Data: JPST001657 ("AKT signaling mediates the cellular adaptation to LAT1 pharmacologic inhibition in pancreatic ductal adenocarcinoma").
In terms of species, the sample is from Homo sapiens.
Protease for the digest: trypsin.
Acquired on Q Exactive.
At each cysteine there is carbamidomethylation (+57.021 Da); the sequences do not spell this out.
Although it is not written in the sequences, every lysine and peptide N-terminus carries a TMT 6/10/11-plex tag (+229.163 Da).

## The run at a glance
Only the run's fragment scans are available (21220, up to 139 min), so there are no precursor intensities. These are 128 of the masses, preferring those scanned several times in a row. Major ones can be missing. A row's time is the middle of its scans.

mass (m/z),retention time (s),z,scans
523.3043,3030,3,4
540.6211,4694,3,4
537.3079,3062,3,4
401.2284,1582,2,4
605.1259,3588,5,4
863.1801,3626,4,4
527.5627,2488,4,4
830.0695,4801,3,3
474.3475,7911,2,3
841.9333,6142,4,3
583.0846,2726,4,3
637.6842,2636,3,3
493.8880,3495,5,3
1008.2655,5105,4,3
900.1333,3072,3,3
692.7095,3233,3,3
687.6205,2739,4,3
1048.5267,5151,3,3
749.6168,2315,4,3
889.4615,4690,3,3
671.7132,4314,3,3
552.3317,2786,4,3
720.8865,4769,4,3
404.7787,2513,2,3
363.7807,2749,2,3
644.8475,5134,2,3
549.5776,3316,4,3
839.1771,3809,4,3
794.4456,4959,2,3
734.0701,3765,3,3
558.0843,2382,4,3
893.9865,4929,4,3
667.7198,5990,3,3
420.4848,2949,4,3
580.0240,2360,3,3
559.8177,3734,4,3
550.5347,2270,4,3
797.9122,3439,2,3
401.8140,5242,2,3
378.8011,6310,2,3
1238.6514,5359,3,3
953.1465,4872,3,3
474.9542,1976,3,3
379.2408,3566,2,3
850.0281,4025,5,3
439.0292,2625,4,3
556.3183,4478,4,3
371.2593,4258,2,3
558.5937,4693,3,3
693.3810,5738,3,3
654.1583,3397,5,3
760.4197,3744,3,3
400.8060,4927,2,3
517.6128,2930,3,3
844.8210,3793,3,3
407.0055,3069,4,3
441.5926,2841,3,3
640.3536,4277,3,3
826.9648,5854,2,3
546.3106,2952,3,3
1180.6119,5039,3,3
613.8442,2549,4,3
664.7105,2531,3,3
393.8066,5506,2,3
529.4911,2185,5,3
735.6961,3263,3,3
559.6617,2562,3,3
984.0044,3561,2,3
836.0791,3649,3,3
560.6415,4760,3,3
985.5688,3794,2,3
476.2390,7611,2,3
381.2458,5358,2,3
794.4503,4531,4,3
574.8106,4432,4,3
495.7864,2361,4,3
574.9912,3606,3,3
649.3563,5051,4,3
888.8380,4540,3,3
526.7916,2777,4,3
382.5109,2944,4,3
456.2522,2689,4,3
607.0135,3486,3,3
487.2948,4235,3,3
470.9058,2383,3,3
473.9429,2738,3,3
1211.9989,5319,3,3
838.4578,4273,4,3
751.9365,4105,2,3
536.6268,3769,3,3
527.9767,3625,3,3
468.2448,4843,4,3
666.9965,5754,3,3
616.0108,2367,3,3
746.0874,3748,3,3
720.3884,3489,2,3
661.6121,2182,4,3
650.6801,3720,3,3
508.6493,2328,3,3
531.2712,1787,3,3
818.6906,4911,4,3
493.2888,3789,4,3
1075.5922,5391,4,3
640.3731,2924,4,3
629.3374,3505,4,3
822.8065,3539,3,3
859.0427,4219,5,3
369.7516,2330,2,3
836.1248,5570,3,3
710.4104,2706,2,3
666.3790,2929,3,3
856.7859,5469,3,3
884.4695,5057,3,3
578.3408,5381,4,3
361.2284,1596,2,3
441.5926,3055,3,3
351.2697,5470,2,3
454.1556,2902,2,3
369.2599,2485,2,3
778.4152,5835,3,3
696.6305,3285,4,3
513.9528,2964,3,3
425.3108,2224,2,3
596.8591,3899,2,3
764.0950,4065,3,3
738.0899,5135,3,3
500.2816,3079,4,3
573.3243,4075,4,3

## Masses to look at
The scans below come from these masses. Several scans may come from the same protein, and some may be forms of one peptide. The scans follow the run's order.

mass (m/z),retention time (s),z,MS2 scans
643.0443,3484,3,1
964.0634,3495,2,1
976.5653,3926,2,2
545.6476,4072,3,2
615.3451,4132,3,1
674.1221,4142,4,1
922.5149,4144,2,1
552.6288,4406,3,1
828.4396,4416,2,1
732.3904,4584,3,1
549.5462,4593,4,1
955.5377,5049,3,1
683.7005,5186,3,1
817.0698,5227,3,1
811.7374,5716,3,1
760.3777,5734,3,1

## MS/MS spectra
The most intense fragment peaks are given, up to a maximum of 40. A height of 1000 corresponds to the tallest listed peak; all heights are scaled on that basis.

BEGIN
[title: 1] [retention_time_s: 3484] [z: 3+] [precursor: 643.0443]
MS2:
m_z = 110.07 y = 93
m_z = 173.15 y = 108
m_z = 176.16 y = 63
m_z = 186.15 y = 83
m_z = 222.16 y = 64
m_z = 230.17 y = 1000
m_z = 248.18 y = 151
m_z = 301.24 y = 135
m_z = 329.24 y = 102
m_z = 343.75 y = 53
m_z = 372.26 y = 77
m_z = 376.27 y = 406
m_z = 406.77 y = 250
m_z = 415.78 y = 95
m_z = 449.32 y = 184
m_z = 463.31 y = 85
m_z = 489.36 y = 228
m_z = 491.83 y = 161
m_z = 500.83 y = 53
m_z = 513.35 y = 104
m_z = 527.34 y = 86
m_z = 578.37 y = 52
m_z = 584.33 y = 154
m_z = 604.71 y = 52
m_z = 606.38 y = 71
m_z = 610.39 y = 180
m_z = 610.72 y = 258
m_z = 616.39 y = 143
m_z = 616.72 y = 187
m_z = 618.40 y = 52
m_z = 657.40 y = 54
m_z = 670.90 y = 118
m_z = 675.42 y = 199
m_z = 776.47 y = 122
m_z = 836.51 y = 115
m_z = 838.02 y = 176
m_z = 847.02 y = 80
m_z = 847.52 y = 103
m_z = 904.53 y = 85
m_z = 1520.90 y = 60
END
Candidates, best first:
  VKGS(+79.97)LGATGEIK (99%)
From: Neuroblast differentiation-associated protein AHNAK (AHNAK, Q09666)
Peak annotations: whole tag (230.17) | a(1) (301.24) | b(1) (329.24) | b(2) 2+ (343.75) | b(3) 2+ (372.26) | y(1) (376.27) | b(4)-H3PO4 2+ (406.77) | b(5)-H3PO4 2+ (463.31) | y(2) (489.36) | b(6)-H3PO4 2+ (491.83) | b(7)-H3PO4 2+ (527.34) | b(9)-H3PO4 2+ (606.38) | parent-H3PO4 3+ (610.39) | parent-H3PO4 3+ isotope (610.72) | y(3) (618.40) | b(10)-H3PO4 2+ (670.90) | y(4) (675.42) | y(5) (776.47) | y(7) (904.53)

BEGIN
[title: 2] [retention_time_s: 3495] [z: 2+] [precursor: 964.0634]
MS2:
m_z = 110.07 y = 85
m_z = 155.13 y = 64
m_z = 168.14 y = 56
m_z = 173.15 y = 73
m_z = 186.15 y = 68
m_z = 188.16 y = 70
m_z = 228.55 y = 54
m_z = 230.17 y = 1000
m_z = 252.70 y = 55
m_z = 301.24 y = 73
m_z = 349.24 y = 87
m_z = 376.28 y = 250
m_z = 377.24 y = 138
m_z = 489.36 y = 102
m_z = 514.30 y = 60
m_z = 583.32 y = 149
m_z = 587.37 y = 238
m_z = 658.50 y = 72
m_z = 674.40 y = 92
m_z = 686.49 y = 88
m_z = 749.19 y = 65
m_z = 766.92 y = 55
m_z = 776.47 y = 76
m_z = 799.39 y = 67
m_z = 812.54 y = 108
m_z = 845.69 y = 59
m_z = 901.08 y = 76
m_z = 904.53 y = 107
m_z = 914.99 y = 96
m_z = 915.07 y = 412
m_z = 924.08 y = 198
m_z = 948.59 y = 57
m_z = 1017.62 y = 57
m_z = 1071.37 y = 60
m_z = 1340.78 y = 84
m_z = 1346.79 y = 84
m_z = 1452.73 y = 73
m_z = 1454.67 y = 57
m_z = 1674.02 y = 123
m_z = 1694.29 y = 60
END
The same neutral mass as scan 1, at another charge and at about the same time. The peaks in common include scan 1's y(1), y(2), y(5) and y(7).
Candidates, best first:
  VKGS(+79.97)LGATGEIK (99%)
From: Neuroblast differentiation-associated protein AHNAK (AHNAK, Q09666)
Peak annotations: whole tag (230.17) | a(1) (301.24) | y(1) (376.28) | y(2) (489.36) | a(2) (658.50) | b(2) (686.49) | y(5) (776.47) | b(4)-H3PO4 (812.54) | y(7) (904.53) | parent-H3PO4 2+ (915.07) | y(8) (1017.62) | b(10)-H3PO4 (1340.78)

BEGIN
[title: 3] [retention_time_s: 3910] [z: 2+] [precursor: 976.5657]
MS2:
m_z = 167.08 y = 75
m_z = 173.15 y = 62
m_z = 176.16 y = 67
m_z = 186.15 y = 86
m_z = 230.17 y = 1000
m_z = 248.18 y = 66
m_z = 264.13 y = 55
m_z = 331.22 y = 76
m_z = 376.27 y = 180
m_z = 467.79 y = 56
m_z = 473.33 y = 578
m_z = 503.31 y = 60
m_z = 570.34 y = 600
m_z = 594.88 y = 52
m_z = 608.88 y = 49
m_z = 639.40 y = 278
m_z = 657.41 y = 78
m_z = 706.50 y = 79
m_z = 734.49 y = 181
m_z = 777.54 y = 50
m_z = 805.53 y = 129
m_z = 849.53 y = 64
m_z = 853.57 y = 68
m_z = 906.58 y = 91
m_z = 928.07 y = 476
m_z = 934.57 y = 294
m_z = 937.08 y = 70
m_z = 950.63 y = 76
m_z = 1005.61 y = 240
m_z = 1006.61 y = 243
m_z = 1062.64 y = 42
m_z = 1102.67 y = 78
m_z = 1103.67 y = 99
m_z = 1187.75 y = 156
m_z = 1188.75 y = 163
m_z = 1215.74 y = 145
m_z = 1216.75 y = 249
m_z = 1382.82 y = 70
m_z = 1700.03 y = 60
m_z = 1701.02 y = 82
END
Candidates, best first:
  FKAEAPLPS(+79.97)PK (99%)
From: Neuroblast differentiation-associated protein AHNAK (AHNAK, Q09666)
Peak annotations: whole tag (230.17) | y(1) (376.27) | y(2) (473.33) | b(5) 2+ (503.31) | y(4)-H3PO4 (639.40) | a(2) (706.50) | b(2) (734.49) | a(3) (777.54) | b(3) (805.53) | y(6)-H3PO4 (849.53) | a(4) (906.58) | b(4) (934.57) | b(5) (1005.61) | b(5) isotope (1006.61) | b(6) (1102.67) | b(6) isotope (1103.67) | a(7) (1187.75) | a(7) isotope (1188.75) | b(7) (1215.74)

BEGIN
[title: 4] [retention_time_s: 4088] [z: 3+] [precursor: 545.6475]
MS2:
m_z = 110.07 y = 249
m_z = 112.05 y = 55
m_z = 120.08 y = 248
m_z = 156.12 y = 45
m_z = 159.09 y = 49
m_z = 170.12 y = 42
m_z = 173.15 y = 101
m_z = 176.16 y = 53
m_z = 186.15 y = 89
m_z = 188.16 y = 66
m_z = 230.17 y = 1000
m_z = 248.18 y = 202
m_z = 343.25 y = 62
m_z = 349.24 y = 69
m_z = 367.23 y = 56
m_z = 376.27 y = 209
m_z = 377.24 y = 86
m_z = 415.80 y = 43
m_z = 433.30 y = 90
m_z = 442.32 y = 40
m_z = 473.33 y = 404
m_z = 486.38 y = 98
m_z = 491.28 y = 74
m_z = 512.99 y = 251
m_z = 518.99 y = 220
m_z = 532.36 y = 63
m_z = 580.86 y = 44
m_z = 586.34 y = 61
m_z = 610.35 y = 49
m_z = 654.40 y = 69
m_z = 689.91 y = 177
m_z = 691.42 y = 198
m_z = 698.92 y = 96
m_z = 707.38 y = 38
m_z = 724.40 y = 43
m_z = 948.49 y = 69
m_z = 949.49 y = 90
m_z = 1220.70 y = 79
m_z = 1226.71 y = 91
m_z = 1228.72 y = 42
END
Candidates, best first:
  FNFS(+79.97)KPK (99%)
From: Neuroblast differentiation-associated protein AHNAK (AHNAK, Q09666)
Peak annotations: F immonium (120.08) | whole tag (230.17) | a(1) (349.24) | y(1) (376.27) | b(1) (377.24) | y(3) 2+ (415.80) | y(2) (473.33) | b(2) (491.28) | parent-H3PO4 3+ (512.99) | y(6)-H3PO4 2+ (580.86) | a(3) (610.35) | b(4)-H3PO4 (707.38)

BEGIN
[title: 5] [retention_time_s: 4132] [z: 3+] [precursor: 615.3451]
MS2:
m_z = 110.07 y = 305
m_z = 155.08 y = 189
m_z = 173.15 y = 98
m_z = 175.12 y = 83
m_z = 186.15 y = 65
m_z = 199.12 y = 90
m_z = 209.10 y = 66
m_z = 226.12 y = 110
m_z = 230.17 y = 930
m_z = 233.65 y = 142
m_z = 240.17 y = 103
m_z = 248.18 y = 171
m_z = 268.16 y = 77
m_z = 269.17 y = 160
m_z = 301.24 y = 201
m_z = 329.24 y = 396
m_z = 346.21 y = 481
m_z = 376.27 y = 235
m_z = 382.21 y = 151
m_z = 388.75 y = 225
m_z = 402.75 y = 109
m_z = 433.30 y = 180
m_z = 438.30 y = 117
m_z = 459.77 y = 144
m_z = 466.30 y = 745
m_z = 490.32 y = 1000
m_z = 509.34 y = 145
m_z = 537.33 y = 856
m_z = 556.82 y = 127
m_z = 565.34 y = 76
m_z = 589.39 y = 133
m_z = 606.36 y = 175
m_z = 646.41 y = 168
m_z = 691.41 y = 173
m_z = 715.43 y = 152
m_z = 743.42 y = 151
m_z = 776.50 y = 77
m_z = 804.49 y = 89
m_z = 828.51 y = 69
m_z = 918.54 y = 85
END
Candidates, best first:
  VHAPGLNLS(+79.97)GVGGK (99%)
From: Neuroblast differentiation-associated protein AHNAK (AHNAK, Q09666)
Peak annotations: H immonium (110.07) | internal PG (155.08) | internal HA (209.10) | internal APG (226.12) | whole tag (230.17) | b(2) 2+ (233.65) | internal PGL (268.16) | b(3) 2+ (269.17) | a(1) (301.24) | b(1) (329.24) | b(5) 2+ (346.21) | y(1) (376.27) | internal PGLN (382.21) | b(6) 2+ (402.75) | y(2) (433.30) | a(2) (438.30) | b(7) 2+ (459.77) | b(2) (466.30) | y(3) (490.32) | a(3) (509.34) | b(3) (537.33) | y(4) (589.39) | y(5) (646.41) | b(5) (691.41) | y(6)-H3PO4 (715.43) | a(6) (776.50) | b(6) (804.49) | y(7)-H3PO4 (828.51) | b(7) (918.54)

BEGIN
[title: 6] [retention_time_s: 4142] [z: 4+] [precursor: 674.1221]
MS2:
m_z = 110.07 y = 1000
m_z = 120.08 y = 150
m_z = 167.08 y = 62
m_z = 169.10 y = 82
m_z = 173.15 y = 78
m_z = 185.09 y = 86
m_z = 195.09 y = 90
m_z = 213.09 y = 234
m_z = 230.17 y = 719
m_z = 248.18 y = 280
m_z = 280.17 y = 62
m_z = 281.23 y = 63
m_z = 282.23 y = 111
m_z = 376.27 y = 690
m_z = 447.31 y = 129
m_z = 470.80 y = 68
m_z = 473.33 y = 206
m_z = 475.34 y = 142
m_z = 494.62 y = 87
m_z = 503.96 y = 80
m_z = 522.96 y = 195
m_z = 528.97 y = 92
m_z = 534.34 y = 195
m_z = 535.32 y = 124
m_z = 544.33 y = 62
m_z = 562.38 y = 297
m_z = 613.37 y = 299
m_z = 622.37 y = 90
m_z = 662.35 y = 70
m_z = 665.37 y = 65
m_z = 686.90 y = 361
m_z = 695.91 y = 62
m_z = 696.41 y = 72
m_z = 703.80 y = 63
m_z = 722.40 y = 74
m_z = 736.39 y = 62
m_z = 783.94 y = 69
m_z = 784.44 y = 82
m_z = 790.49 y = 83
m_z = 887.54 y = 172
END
Candidates, best first:
  GGLKGS(+79.97)EVGFHGAAPDISVK (99%)
From: Neuroblast differentiation-associated protein AHNAK (AHNAK, Q09666)
Peak annotations: H immonium (110.07) | F immonium (120.08) | internal AP (169.10) | internal PD-CO (185.09) | internal HG (195.09) | internal PD (213.09) | whole tag (230.17) | y(1) (376.27) | b(6)-H3PO4 2+ (470.80) | y(2) (475.34) | b(7)-H3PO4 2+ (535.32) | y(3) (562.38) | b(9)-H3PO4 2+ (613.37) | b(9) 2+ (662.35) | b(10)-H3PO4 2+ (686.90) | b(12)-H3PO4 2+ (783.94) | b(12)-H3PO4 2+ isotope (784.44) | y(5) (790.49) | y(6) (887.54)

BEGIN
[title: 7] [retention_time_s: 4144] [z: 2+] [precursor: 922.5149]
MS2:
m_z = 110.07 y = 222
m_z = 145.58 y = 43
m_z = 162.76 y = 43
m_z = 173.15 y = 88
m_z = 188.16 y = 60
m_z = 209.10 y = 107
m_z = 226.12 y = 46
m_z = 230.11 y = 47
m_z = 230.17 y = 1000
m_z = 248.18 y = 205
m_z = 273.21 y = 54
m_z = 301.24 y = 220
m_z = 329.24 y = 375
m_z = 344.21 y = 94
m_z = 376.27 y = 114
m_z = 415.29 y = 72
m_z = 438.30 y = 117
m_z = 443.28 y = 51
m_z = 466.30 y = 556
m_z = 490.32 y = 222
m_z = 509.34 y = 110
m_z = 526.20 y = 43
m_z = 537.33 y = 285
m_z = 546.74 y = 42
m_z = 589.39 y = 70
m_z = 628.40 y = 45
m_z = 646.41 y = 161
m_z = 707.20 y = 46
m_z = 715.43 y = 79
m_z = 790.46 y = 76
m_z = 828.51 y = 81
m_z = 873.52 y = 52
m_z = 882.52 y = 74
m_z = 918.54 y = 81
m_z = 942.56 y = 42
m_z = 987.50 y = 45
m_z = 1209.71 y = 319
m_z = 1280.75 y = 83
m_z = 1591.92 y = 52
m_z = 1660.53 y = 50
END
The same neutral mass as scan 5, at another charge and at about the same time. Recurring here: scan 5's b(1), b(2), b(3), b(7), y(1), y(3), y(4) and y(5).
Candidates, best first:
  VHAPGLNLS(+79.97)GVGGK (99%)
From: Neuroblast differentiation-associated protein AHNAK (AHNAK, Q09666)
Peak annotations: H immonium (110.07) | internal HA (209.10) | internal APG (226.12) | whole tag (230.17) | a(1) (301.24) | b(1) (329.24) | y(1) (376.27) | y(2)-H2O (415.29) | a(2) (438.30) | b(2) (466.30) | y(3) (490.32) | a(3) (509.34) | b(3) (537.33) | y(4) (589.39) | y(5) (646.41) | y(6)-H3PO4 (715.43) | y(7)-H3PO4 (828.51) | parent-H3PO4 2+ (873.52) | b(7) (918.54) | y(8)-H3PO4 (942.56) | y(11)-H3PO4 (1209.71) | y(12)-H3PO4 (1280.75)

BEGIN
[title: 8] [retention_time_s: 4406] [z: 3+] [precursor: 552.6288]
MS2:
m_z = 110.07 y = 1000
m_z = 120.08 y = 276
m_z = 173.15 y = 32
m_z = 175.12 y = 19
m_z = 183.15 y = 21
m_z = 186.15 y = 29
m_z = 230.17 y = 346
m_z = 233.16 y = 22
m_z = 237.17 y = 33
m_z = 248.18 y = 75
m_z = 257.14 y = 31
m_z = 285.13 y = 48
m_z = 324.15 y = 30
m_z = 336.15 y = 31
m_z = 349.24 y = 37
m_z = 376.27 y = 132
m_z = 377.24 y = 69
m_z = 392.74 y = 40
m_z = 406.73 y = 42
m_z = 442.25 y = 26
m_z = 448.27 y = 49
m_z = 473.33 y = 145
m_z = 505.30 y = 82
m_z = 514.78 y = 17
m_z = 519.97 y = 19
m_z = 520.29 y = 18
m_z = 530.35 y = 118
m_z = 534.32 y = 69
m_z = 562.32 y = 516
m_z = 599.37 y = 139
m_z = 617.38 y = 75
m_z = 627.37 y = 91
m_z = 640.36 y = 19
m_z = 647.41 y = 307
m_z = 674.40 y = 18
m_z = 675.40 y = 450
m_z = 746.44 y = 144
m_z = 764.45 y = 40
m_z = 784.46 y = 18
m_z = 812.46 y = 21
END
Candidates, best first:
  FAGGLHFS(+79.97)GPK (99%)
From: Neuroblast differentiation-associated protein AHNAK (AHNAK, Q09666)
Peak annotations: H immonium (110.07) | F immonium (120.08) | whole tag (230.17) | y(2) 2+ (237.17) | internal HF-CO (257.14) | internal HF (285.13) | a(1) (349.24) | y(1) (376.27) | b(1) (377.24) | b(6) 2+ (406.73) | y(6)-H3PO4 2+ (442.25) | b(2) (448.27) | y(2) (473.33) | b(3) (505.30) | b(8)-H3PO4 2+ (514.78) | parent-H3PO4 3+ (519.97) | y(3) (530.35) | a(4) (534.32) | b(4) (562.32) | y(4)-H3PO4 (599.37) | a(5) (647.41) | b(5) (675.40) | y(5)-H3PO4 (746.44) | a(6) (784.46) | b(6) (812.46)

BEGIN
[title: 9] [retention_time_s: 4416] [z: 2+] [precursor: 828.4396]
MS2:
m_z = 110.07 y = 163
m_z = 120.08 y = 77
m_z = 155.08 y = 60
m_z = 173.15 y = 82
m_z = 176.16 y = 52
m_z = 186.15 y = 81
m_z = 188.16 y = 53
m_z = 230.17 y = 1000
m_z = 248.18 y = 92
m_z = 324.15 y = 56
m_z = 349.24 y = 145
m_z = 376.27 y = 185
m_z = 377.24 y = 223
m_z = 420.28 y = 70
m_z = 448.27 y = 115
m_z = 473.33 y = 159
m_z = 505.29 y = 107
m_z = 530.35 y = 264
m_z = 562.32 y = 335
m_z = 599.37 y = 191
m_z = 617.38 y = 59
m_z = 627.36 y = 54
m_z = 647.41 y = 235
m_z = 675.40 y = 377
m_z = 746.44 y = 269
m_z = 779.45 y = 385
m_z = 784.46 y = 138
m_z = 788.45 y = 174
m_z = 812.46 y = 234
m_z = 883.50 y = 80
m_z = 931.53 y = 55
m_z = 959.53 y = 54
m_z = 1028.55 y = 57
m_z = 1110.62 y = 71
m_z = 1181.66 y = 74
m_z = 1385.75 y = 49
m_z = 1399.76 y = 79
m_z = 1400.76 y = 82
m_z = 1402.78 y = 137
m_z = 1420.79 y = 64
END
The same neutral mass as scan 8, at another charge and at about the same time. The peaks in common include that scan's b(2), b(3), b(4), b(5), b(6), y(1), y(2) and y(3).
Candidates, best first:
  FAGGLHFS(+79.97)GPK (99%)
From: Neuroblast differentiation-associated protein AHNAK (AHNAK, Q09666)
Peak annotations: H immonium (110.07) | F immonium (120.08) | internal GP (155.08) | whole tag (230.17) | a(1) (349.24) | y(1) (376.27) | b(1) (377.24) | a(2) (420.28) | b(2) (448.27) | y(2) (473.33) | b(3) (505.29) | y(3) (530.35) | b(4) (562.32) | y(4)-H3PO4 (599.37) | a(5) (647.41) | b(5) (675.40) | y(5)-H3PO4 (746.44) | parent-H3PO4 2+ (779.45) | a(6) (784.46) | b(6) (812.46) | y(6)-H3PO4 (883.50) | a(7) (931.53) | b(7) (959.53) | b(8)-H3PO4 (1028.55) | y(9)-H3PO4 (1110.62) | y(10)-H3PO4 (1181.66)

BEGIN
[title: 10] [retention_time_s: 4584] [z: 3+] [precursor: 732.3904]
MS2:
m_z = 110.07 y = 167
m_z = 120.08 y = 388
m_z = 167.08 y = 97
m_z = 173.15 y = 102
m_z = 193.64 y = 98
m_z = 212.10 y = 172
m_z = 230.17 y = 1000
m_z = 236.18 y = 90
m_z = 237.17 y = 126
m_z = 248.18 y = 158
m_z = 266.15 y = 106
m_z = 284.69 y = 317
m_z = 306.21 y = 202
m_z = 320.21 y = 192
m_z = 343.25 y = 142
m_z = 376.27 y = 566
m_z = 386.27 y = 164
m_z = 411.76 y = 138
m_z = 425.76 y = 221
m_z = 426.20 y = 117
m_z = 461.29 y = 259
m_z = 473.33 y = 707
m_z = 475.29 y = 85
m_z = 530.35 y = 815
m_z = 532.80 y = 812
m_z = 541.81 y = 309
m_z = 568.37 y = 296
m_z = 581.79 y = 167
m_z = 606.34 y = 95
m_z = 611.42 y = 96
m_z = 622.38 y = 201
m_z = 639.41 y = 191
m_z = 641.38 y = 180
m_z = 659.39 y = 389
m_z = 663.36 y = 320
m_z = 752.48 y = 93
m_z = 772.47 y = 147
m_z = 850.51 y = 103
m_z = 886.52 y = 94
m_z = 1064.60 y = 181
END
Candidates, best first:
  RIS(+79.97)APNVDFNLEGPK (99%)
From: Neuroblast differentiation-associated protein AHNAK (AHNAK, Q09666)
Peak annotations: F immonium (120.08) | b(1) 2+ (193.64) | internal PN (212.10) | whole tag (230.17) | y(2) 2+ (237.17) | b(3)-H3PO4 2+ (284.69) | b(4)-H3PO4 2+ (320.21) | y(1) (376.27) | b(1) (386.27) | b(6)-H3PO4 2+ (425.76) | internal PNVD (426.20) | y(2) (473.33) | b(7)-H3PO4 2+ (475.29) | y(3) (530.35) | b(8)-H3PO4 2+ (532.80) | b(3)-H3PO4 (568.37) | b(8) 2+ (581.79) | b(9)-H3PO4 2+ (606.34) | b(4)-H3PO4 (639.41) | y(4)-H2O (641.38) | y(4) (659.39) | b(10)-H3PO4 2+ (663.36) | y(5) (772.47) | b(6)-H3PO4 (850.51) | y(6) (886.52) | b(8)-H3PO4 (1064.60)

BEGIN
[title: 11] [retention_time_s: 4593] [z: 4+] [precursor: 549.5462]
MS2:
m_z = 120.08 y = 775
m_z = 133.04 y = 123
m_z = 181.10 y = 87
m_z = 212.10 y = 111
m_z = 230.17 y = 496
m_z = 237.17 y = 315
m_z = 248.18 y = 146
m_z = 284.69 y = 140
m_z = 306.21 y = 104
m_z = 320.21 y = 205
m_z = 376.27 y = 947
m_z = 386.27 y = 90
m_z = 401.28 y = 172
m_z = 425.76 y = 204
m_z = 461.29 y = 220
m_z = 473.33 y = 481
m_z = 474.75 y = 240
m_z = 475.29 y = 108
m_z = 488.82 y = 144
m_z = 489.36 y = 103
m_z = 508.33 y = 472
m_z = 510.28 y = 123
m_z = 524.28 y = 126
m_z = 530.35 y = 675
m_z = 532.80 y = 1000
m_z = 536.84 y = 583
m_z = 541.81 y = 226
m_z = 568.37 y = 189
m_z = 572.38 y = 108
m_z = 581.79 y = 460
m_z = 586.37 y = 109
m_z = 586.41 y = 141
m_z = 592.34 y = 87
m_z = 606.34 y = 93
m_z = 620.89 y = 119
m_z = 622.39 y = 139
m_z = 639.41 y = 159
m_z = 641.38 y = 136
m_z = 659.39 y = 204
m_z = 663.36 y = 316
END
Same neutral mass as scan 10, at another charge and at about the same time. The peaks in common include that scan's b(1), b(8) 2+, y(1), y(2), y(2) 2+, y(3) and y(4).
Candidates, best first:
  RIS(+79.97)APNVDFNLEGPK (99%)
From: Neuroblast differentiation-associated protein AHNAK (AHNAK, Q09666)
Peak annotations: F immonium (120.08) | internal PN (212.10) | whole tag (230.17) | y(2) 2+ (237.17) | b(3)-H3PO4 2+ (284.69) | b(4)-H3PO4 2+ (320.21) | y(1) (376.27) | b(1) (386.27) | b(6)-H3PO4 2+ (425.76) | y(2) (473.33) | b(6) 2+ (474.75) | b(7)-H3PO4 2+ (475.29) | b(7) 2+ (524.28) | y(3) (530.35) | b(8)-H3PO4 2+ (532.80) | b(3)-H3PO4 (568.37) | b(8) 2+ (581.79) | b(9)-H3PO4 2+ (606.34) | b(4)-H3PO4 (639.41) | y(4)-H2O (641.38) | y(4) (659.39) | b(10)-H3PO4 2+ (663.36)

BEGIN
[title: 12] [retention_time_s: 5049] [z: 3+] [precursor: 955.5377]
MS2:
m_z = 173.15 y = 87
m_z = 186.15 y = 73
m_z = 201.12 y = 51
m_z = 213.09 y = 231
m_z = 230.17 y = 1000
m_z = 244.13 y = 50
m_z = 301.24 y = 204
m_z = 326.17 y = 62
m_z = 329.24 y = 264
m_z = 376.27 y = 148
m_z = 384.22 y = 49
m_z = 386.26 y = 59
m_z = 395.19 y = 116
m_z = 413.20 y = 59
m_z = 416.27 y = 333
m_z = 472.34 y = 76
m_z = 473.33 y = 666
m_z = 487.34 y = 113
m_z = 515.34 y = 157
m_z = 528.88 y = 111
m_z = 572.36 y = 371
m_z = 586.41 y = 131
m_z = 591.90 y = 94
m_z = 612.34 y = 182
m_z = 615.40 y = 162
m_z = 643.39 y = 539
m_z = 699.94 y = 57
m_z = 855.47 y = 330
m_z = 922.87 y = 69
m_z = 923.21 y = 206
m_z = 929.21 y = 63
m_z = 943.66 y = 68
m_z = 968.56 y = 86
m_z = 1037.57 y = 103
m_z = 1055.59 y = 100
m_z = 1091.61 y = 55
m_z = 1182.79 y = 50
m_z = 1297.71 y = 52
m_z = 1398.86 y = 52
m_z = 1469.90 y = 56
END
Candidates, best first:
  VSVGAPDLSLEASEGS(+79.97)IKLPK (95%)
From: Neuroblast differentiation-associated protein AHNAK (AHNAK, Q09666)
Peak annotations: internal LS (201.12) | internal PD (213.09) | whole tag (230.17) | internal SVG (244.13) | a(1) (301.24) | internal PDL (326.17) | b(1) (329.24) | y(1) (376.27) | internal PDLS (413.20) | b(2) (416.27) | y(4) 2+ (472.34) | y(2) (473.33) | a(3) (487.34) | b(3) (515.34) | y(5) 2+ (528.88) | b(4) (572.36) | y(3) (586.41) | y(7)-H3PO4 2+ (591.90) | a(5) (615.40) | b(5) (643.39) | y(9)-H3PO4 2+ (699.94) | b(7) (855.47) | parent-H3PO4 3+ (922.87) | parent-H3PO4 3+ isotope (923.21) | y(4) (943.66) | b(8) (968.56) | b(9)-H2O (1037.57) | b(9) (1055.59) | y(7)-H3PO4 (1182.79) | b(11) (1297.71) | y(9)-H3PO4 (1398.86) | y(10)-H3PO4 (1469.90)

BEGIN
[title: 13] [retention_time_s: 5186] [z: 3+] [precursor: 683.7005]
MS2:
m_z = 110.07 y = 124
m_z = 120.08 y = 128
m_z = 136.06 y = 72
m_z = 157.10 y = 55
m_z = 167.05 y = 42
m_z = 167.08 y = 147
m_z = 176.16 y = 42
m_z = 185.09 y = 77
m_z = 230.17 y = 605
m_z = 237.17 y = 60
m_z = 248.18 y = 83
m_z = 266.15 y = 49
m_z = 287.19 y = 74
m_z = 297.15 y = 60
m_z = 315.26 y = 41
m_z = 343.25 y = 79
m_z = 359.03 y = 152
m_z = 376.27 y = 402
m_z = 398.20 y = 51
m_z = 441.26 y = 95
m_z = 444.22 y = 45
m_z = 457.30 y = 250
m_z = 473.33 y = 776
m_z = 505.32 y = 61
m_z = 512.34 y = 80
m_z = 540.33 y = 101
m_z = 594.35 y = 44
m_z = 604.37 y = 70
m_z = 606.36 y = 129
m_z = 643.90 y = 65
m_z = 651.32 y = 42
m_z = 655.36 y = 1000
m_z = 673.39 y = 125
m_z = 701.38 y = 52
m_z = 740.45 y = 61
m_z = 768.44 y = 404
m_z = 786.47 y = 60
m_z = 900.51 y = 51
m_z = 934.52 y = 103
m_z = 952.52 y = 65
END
Candidates, best first:
  GPGVDLPSVNLS(+79.97)MPK (99%)
From: Neuroblast differentiation-associated protein AHNAK (AHNAK, Q09666)
Peak annotations: internal GV (157.10) | internal PS-H2O (167.08) | internal PS (185.09) | whole tag (230.17) | y(2) 2+ (237.17) | b(1) (287.19) | y(1) (376.27) | internal PSVN (398.20) | b(3) (441.26) | y(2) (473.33) | a(4) (512.34) | b(4) (540.33) | y(3) (604.37) | b(5) (655.36) | y(4)-H3PO4 (673.39) | a(6) (740.45) | b(6) (768.44) | y(5)-H3PO4 (786.47) | y(6)-H3PO4 (900.51) | b(8)-H2O (934.52) | b(8) (952.52)

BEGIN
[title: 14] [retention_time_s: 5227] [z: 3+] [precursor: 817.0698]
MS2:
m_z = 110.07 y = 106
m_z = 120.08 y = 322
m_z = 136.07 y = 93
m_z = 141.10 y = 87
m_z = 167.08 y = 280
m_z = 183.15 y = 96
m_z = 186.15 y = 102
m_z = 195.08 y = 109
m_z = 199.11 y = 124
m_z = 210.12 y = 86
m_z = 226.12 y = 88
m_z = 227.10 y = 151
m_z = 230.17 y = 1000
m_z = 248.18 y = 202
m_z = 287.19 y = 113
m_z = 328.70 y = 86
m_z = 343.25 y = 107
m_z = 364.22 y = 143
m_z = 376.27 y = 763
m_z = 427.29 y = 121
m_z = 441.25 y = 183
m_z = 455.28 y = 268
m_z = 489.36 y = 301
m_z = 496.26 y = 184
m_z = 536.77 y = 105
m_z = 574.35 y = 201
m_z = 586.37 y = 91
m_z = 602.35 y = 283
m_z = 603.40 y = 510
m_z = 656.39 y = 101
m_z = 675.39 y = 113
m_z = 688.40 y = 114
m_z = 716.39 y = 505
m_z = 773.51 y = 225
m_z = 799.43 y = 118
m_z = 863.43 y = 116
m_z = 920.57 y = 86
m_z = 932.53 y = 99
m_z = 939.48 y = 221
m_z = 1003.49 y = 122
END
Candidates, best first:
  GPAFNM(+15.99)AS(+79.97)PESDFGINLK (95%)
From: Neuroblast differentiation-associated protein AHNAK (AHNAK, Q09666)
Peak annotations: F immonium (120.08) | internal PE-CO (199.11) | internal PE (227.10) | whole tag (230.17) | b(1) (287.19) | y(1) (376.27) | a(3) (427.29) | b(3) (455.28) | y(2) (489.36) | a(4) (574.35) | y(3)-NH3 (586.37) | b(4) (602.35) | y(3) (603.40) | a(5) (688.40) | b(5) (716.39) | y(5) (773.51) | b(6)-CH4SO (799.43) | b(6) (863.43) | y(6) (920.57) | b(8)-H3PO4 (1003.49)

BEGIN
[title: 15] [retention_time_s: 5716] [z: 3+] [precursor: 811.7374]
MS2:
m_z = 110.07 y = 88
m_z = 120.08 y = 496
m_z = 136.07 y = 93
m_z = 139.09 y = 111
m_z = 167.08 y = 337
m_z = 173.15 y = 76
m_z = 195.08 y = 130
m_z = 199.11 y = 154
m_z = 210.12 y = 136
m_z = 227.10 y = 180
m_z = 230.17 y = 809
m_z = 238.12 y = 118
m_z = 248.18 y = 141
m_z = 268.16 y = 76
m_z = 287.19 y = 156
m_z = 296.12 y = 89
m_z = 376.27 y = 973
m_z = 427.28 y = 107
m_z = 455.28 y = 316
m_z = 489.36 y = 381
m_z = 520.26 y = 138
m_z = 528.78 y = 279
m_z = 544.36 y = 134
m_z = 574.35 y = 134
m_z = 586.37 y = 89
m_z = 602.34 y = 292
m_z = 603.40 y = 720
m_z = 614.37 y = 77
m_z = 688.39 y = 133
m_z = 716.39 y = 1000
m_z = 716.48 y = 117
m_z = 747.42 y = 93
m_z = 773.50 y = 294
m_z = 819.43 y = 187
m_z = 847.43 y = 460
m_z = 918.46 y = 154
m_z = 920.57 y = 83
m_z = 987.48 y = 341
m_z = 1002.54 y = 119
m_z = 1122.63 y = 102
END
Relative to scan 14, the neutral mass is about 16.00 Da lighter. Shared peaks include scan 14's b(3), b(4), b(5), y(1), y(2), y(3), y(5) and y(6). Moved by the same mass: scan 14's b(6) to 847.43.
Candidates, best first:
  GPAFNMAS(+79.97)PESDFGINLK (99%)
From: Neuroblast differentiation-associated protein AHNAK (AHNAK, Q09666)
Peak annotations: F immonium (120.08) | internal PE-CO (199.11) | internal PE (227.10) | whole tag (230.17) | b(1) (287.19) | y(1) (376.27) | a(3) (427.28) | b(3) (455.28) | y(2) (489.36) | a(4) (574.35) | y(3)-NH3 (586.37) | b(4) (602.34) | y(3) (603.40) | a(5) (688.39) | b(5) (716.39) | y(4) (716.48) | y(5) (773.50) | a(6) (819.43) | b(6) (847.43) | b(7) (918.46) | y(6) (920.57) | b(8)-H3PO4 (987.48) | y(8) (1122.63)

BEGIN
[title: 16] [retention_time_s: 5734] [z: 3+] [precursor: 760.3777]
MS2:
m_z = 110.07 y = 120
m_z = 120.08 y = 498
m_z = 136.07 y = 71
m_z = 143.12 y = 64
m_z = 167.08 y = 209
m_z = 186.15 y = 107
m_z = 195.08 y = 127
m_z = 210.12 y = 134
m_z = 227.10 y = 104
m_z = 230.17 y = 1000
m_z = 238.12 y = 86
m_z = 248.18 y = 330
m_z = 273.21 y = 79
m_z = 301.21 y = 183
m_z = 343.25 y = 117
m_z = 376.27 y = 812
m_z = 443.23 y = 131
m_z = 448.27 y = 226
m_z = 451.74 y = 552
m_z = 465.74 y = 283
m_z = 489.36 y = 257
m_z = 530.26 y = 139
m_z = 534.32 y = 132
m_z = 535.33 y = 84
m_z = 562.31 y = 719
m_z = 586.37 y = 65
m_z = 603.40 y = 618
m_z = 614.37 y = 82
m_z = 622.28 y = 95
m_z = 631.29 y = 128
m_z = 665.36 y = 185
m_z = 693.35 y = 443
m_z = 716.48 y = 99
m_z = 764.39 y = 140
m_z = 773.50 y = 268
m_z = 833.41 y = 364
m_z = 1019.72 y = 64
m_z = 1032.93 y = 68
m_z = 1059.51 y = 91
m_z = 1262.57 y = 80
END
Relative to scan 15, the neutral mass is about 154.08 Da lighter. The peaks in common include scan 15's y(1), y(2), y(3), y(4) and y(5). Shifted by that mass: scan 15's b(3) to 301.21 (b(1) here), b(4) to 448.27 (b(2) here), b(5) to 562.31 (b(3) here), b(6) to 693.35 (b(4) here), b(7) to 764.39 (b(5) here).
Candidates, best first:
  AFNMAS(+79.97)PESDFGINLK (99%)
From: Neuroblast differentiation-associated protein AHNAK (AHNAK, Q09666)
Peak annotations: F immonium (120.08) | internal PE (227.10) | whole tag (230.17) | a(1) (273.21) | b(1) (301.21) | y(1) (376.27) | b(2) (448.27) | y(2) (489.36) | a(3) (534.32) | b(3) (562.31) | y(3)-NH3 (586.37) | y(3) (603.40) | a(4) (665.36) | b(4) (693.35) | y(4) (716.48) | b(5) (764.39) | y(5) (773.50) | b(6)-H3PO4 (833.41) | b(8)-H3PO4 (1059.51)

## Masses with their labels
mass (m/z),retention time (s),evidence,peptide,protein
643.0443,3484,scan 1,VKGS(+79.97)LGATGEIK,AHNAK
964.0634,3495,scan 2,VKGS(+79.97)LGATGEIK,AHNAK
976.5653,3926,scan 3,FKAEAPLPS(+79.97)PK,AHNAK
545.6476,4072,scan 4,FNFS(+79.97)KPK,AHNAK
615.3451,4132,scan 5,VHAPGLNLS(+79.97)GVGGK,AHNAK
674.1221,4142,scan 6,GGLKGS(+79.97)EVGFHGAAPDISVK,AHNAK
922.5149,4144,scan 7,VHAPGLNLS(+79.97)GVGGK,AHNAK
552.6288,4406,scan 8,FAGGLHFS(+79.97)GPK,AHNAK
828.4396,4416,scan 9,FAGGLHFS(+79.97)GPK,AHNAK
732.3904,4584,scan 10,RIS(+79.97)APNVDFNLEGPK,AHNAK
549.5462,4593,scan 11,RIS(+79.97)APNVDFNLEGPK,AHNAK
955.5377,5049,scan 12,VSVGAPDLSLEASEGS(+79.97)IKLPK,AHNAK
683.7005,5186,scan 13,GPGVDLPSVNLS(+79.97)MPK,AHNAK
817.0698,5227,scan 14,GPAFNM(+15.99)AS(+79.97)PESDFGINLK,AHNAK
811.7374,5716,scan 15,GPAFNMAS(+79.97)PESDFGINLK,AHNAK
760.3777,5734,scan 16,AFNMAS(+79.97)PESDFGINLK,AHNAK

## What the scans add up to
- Scans 1, 2, 3, 4, 5, 6, 7, 8, 9, 10, 11, 12, 13, 14, 15 and 16: 11 peptides of Neuroblast differentiation-associated protein AHNAK (AHNAK, Q09666). These scans cover residues 5102-5112, 5282-5296, 5324-5337, 5385-5405, 5446-5472, 5525-5562, 5613-5623 and 5717-5723 of its 5890 residues.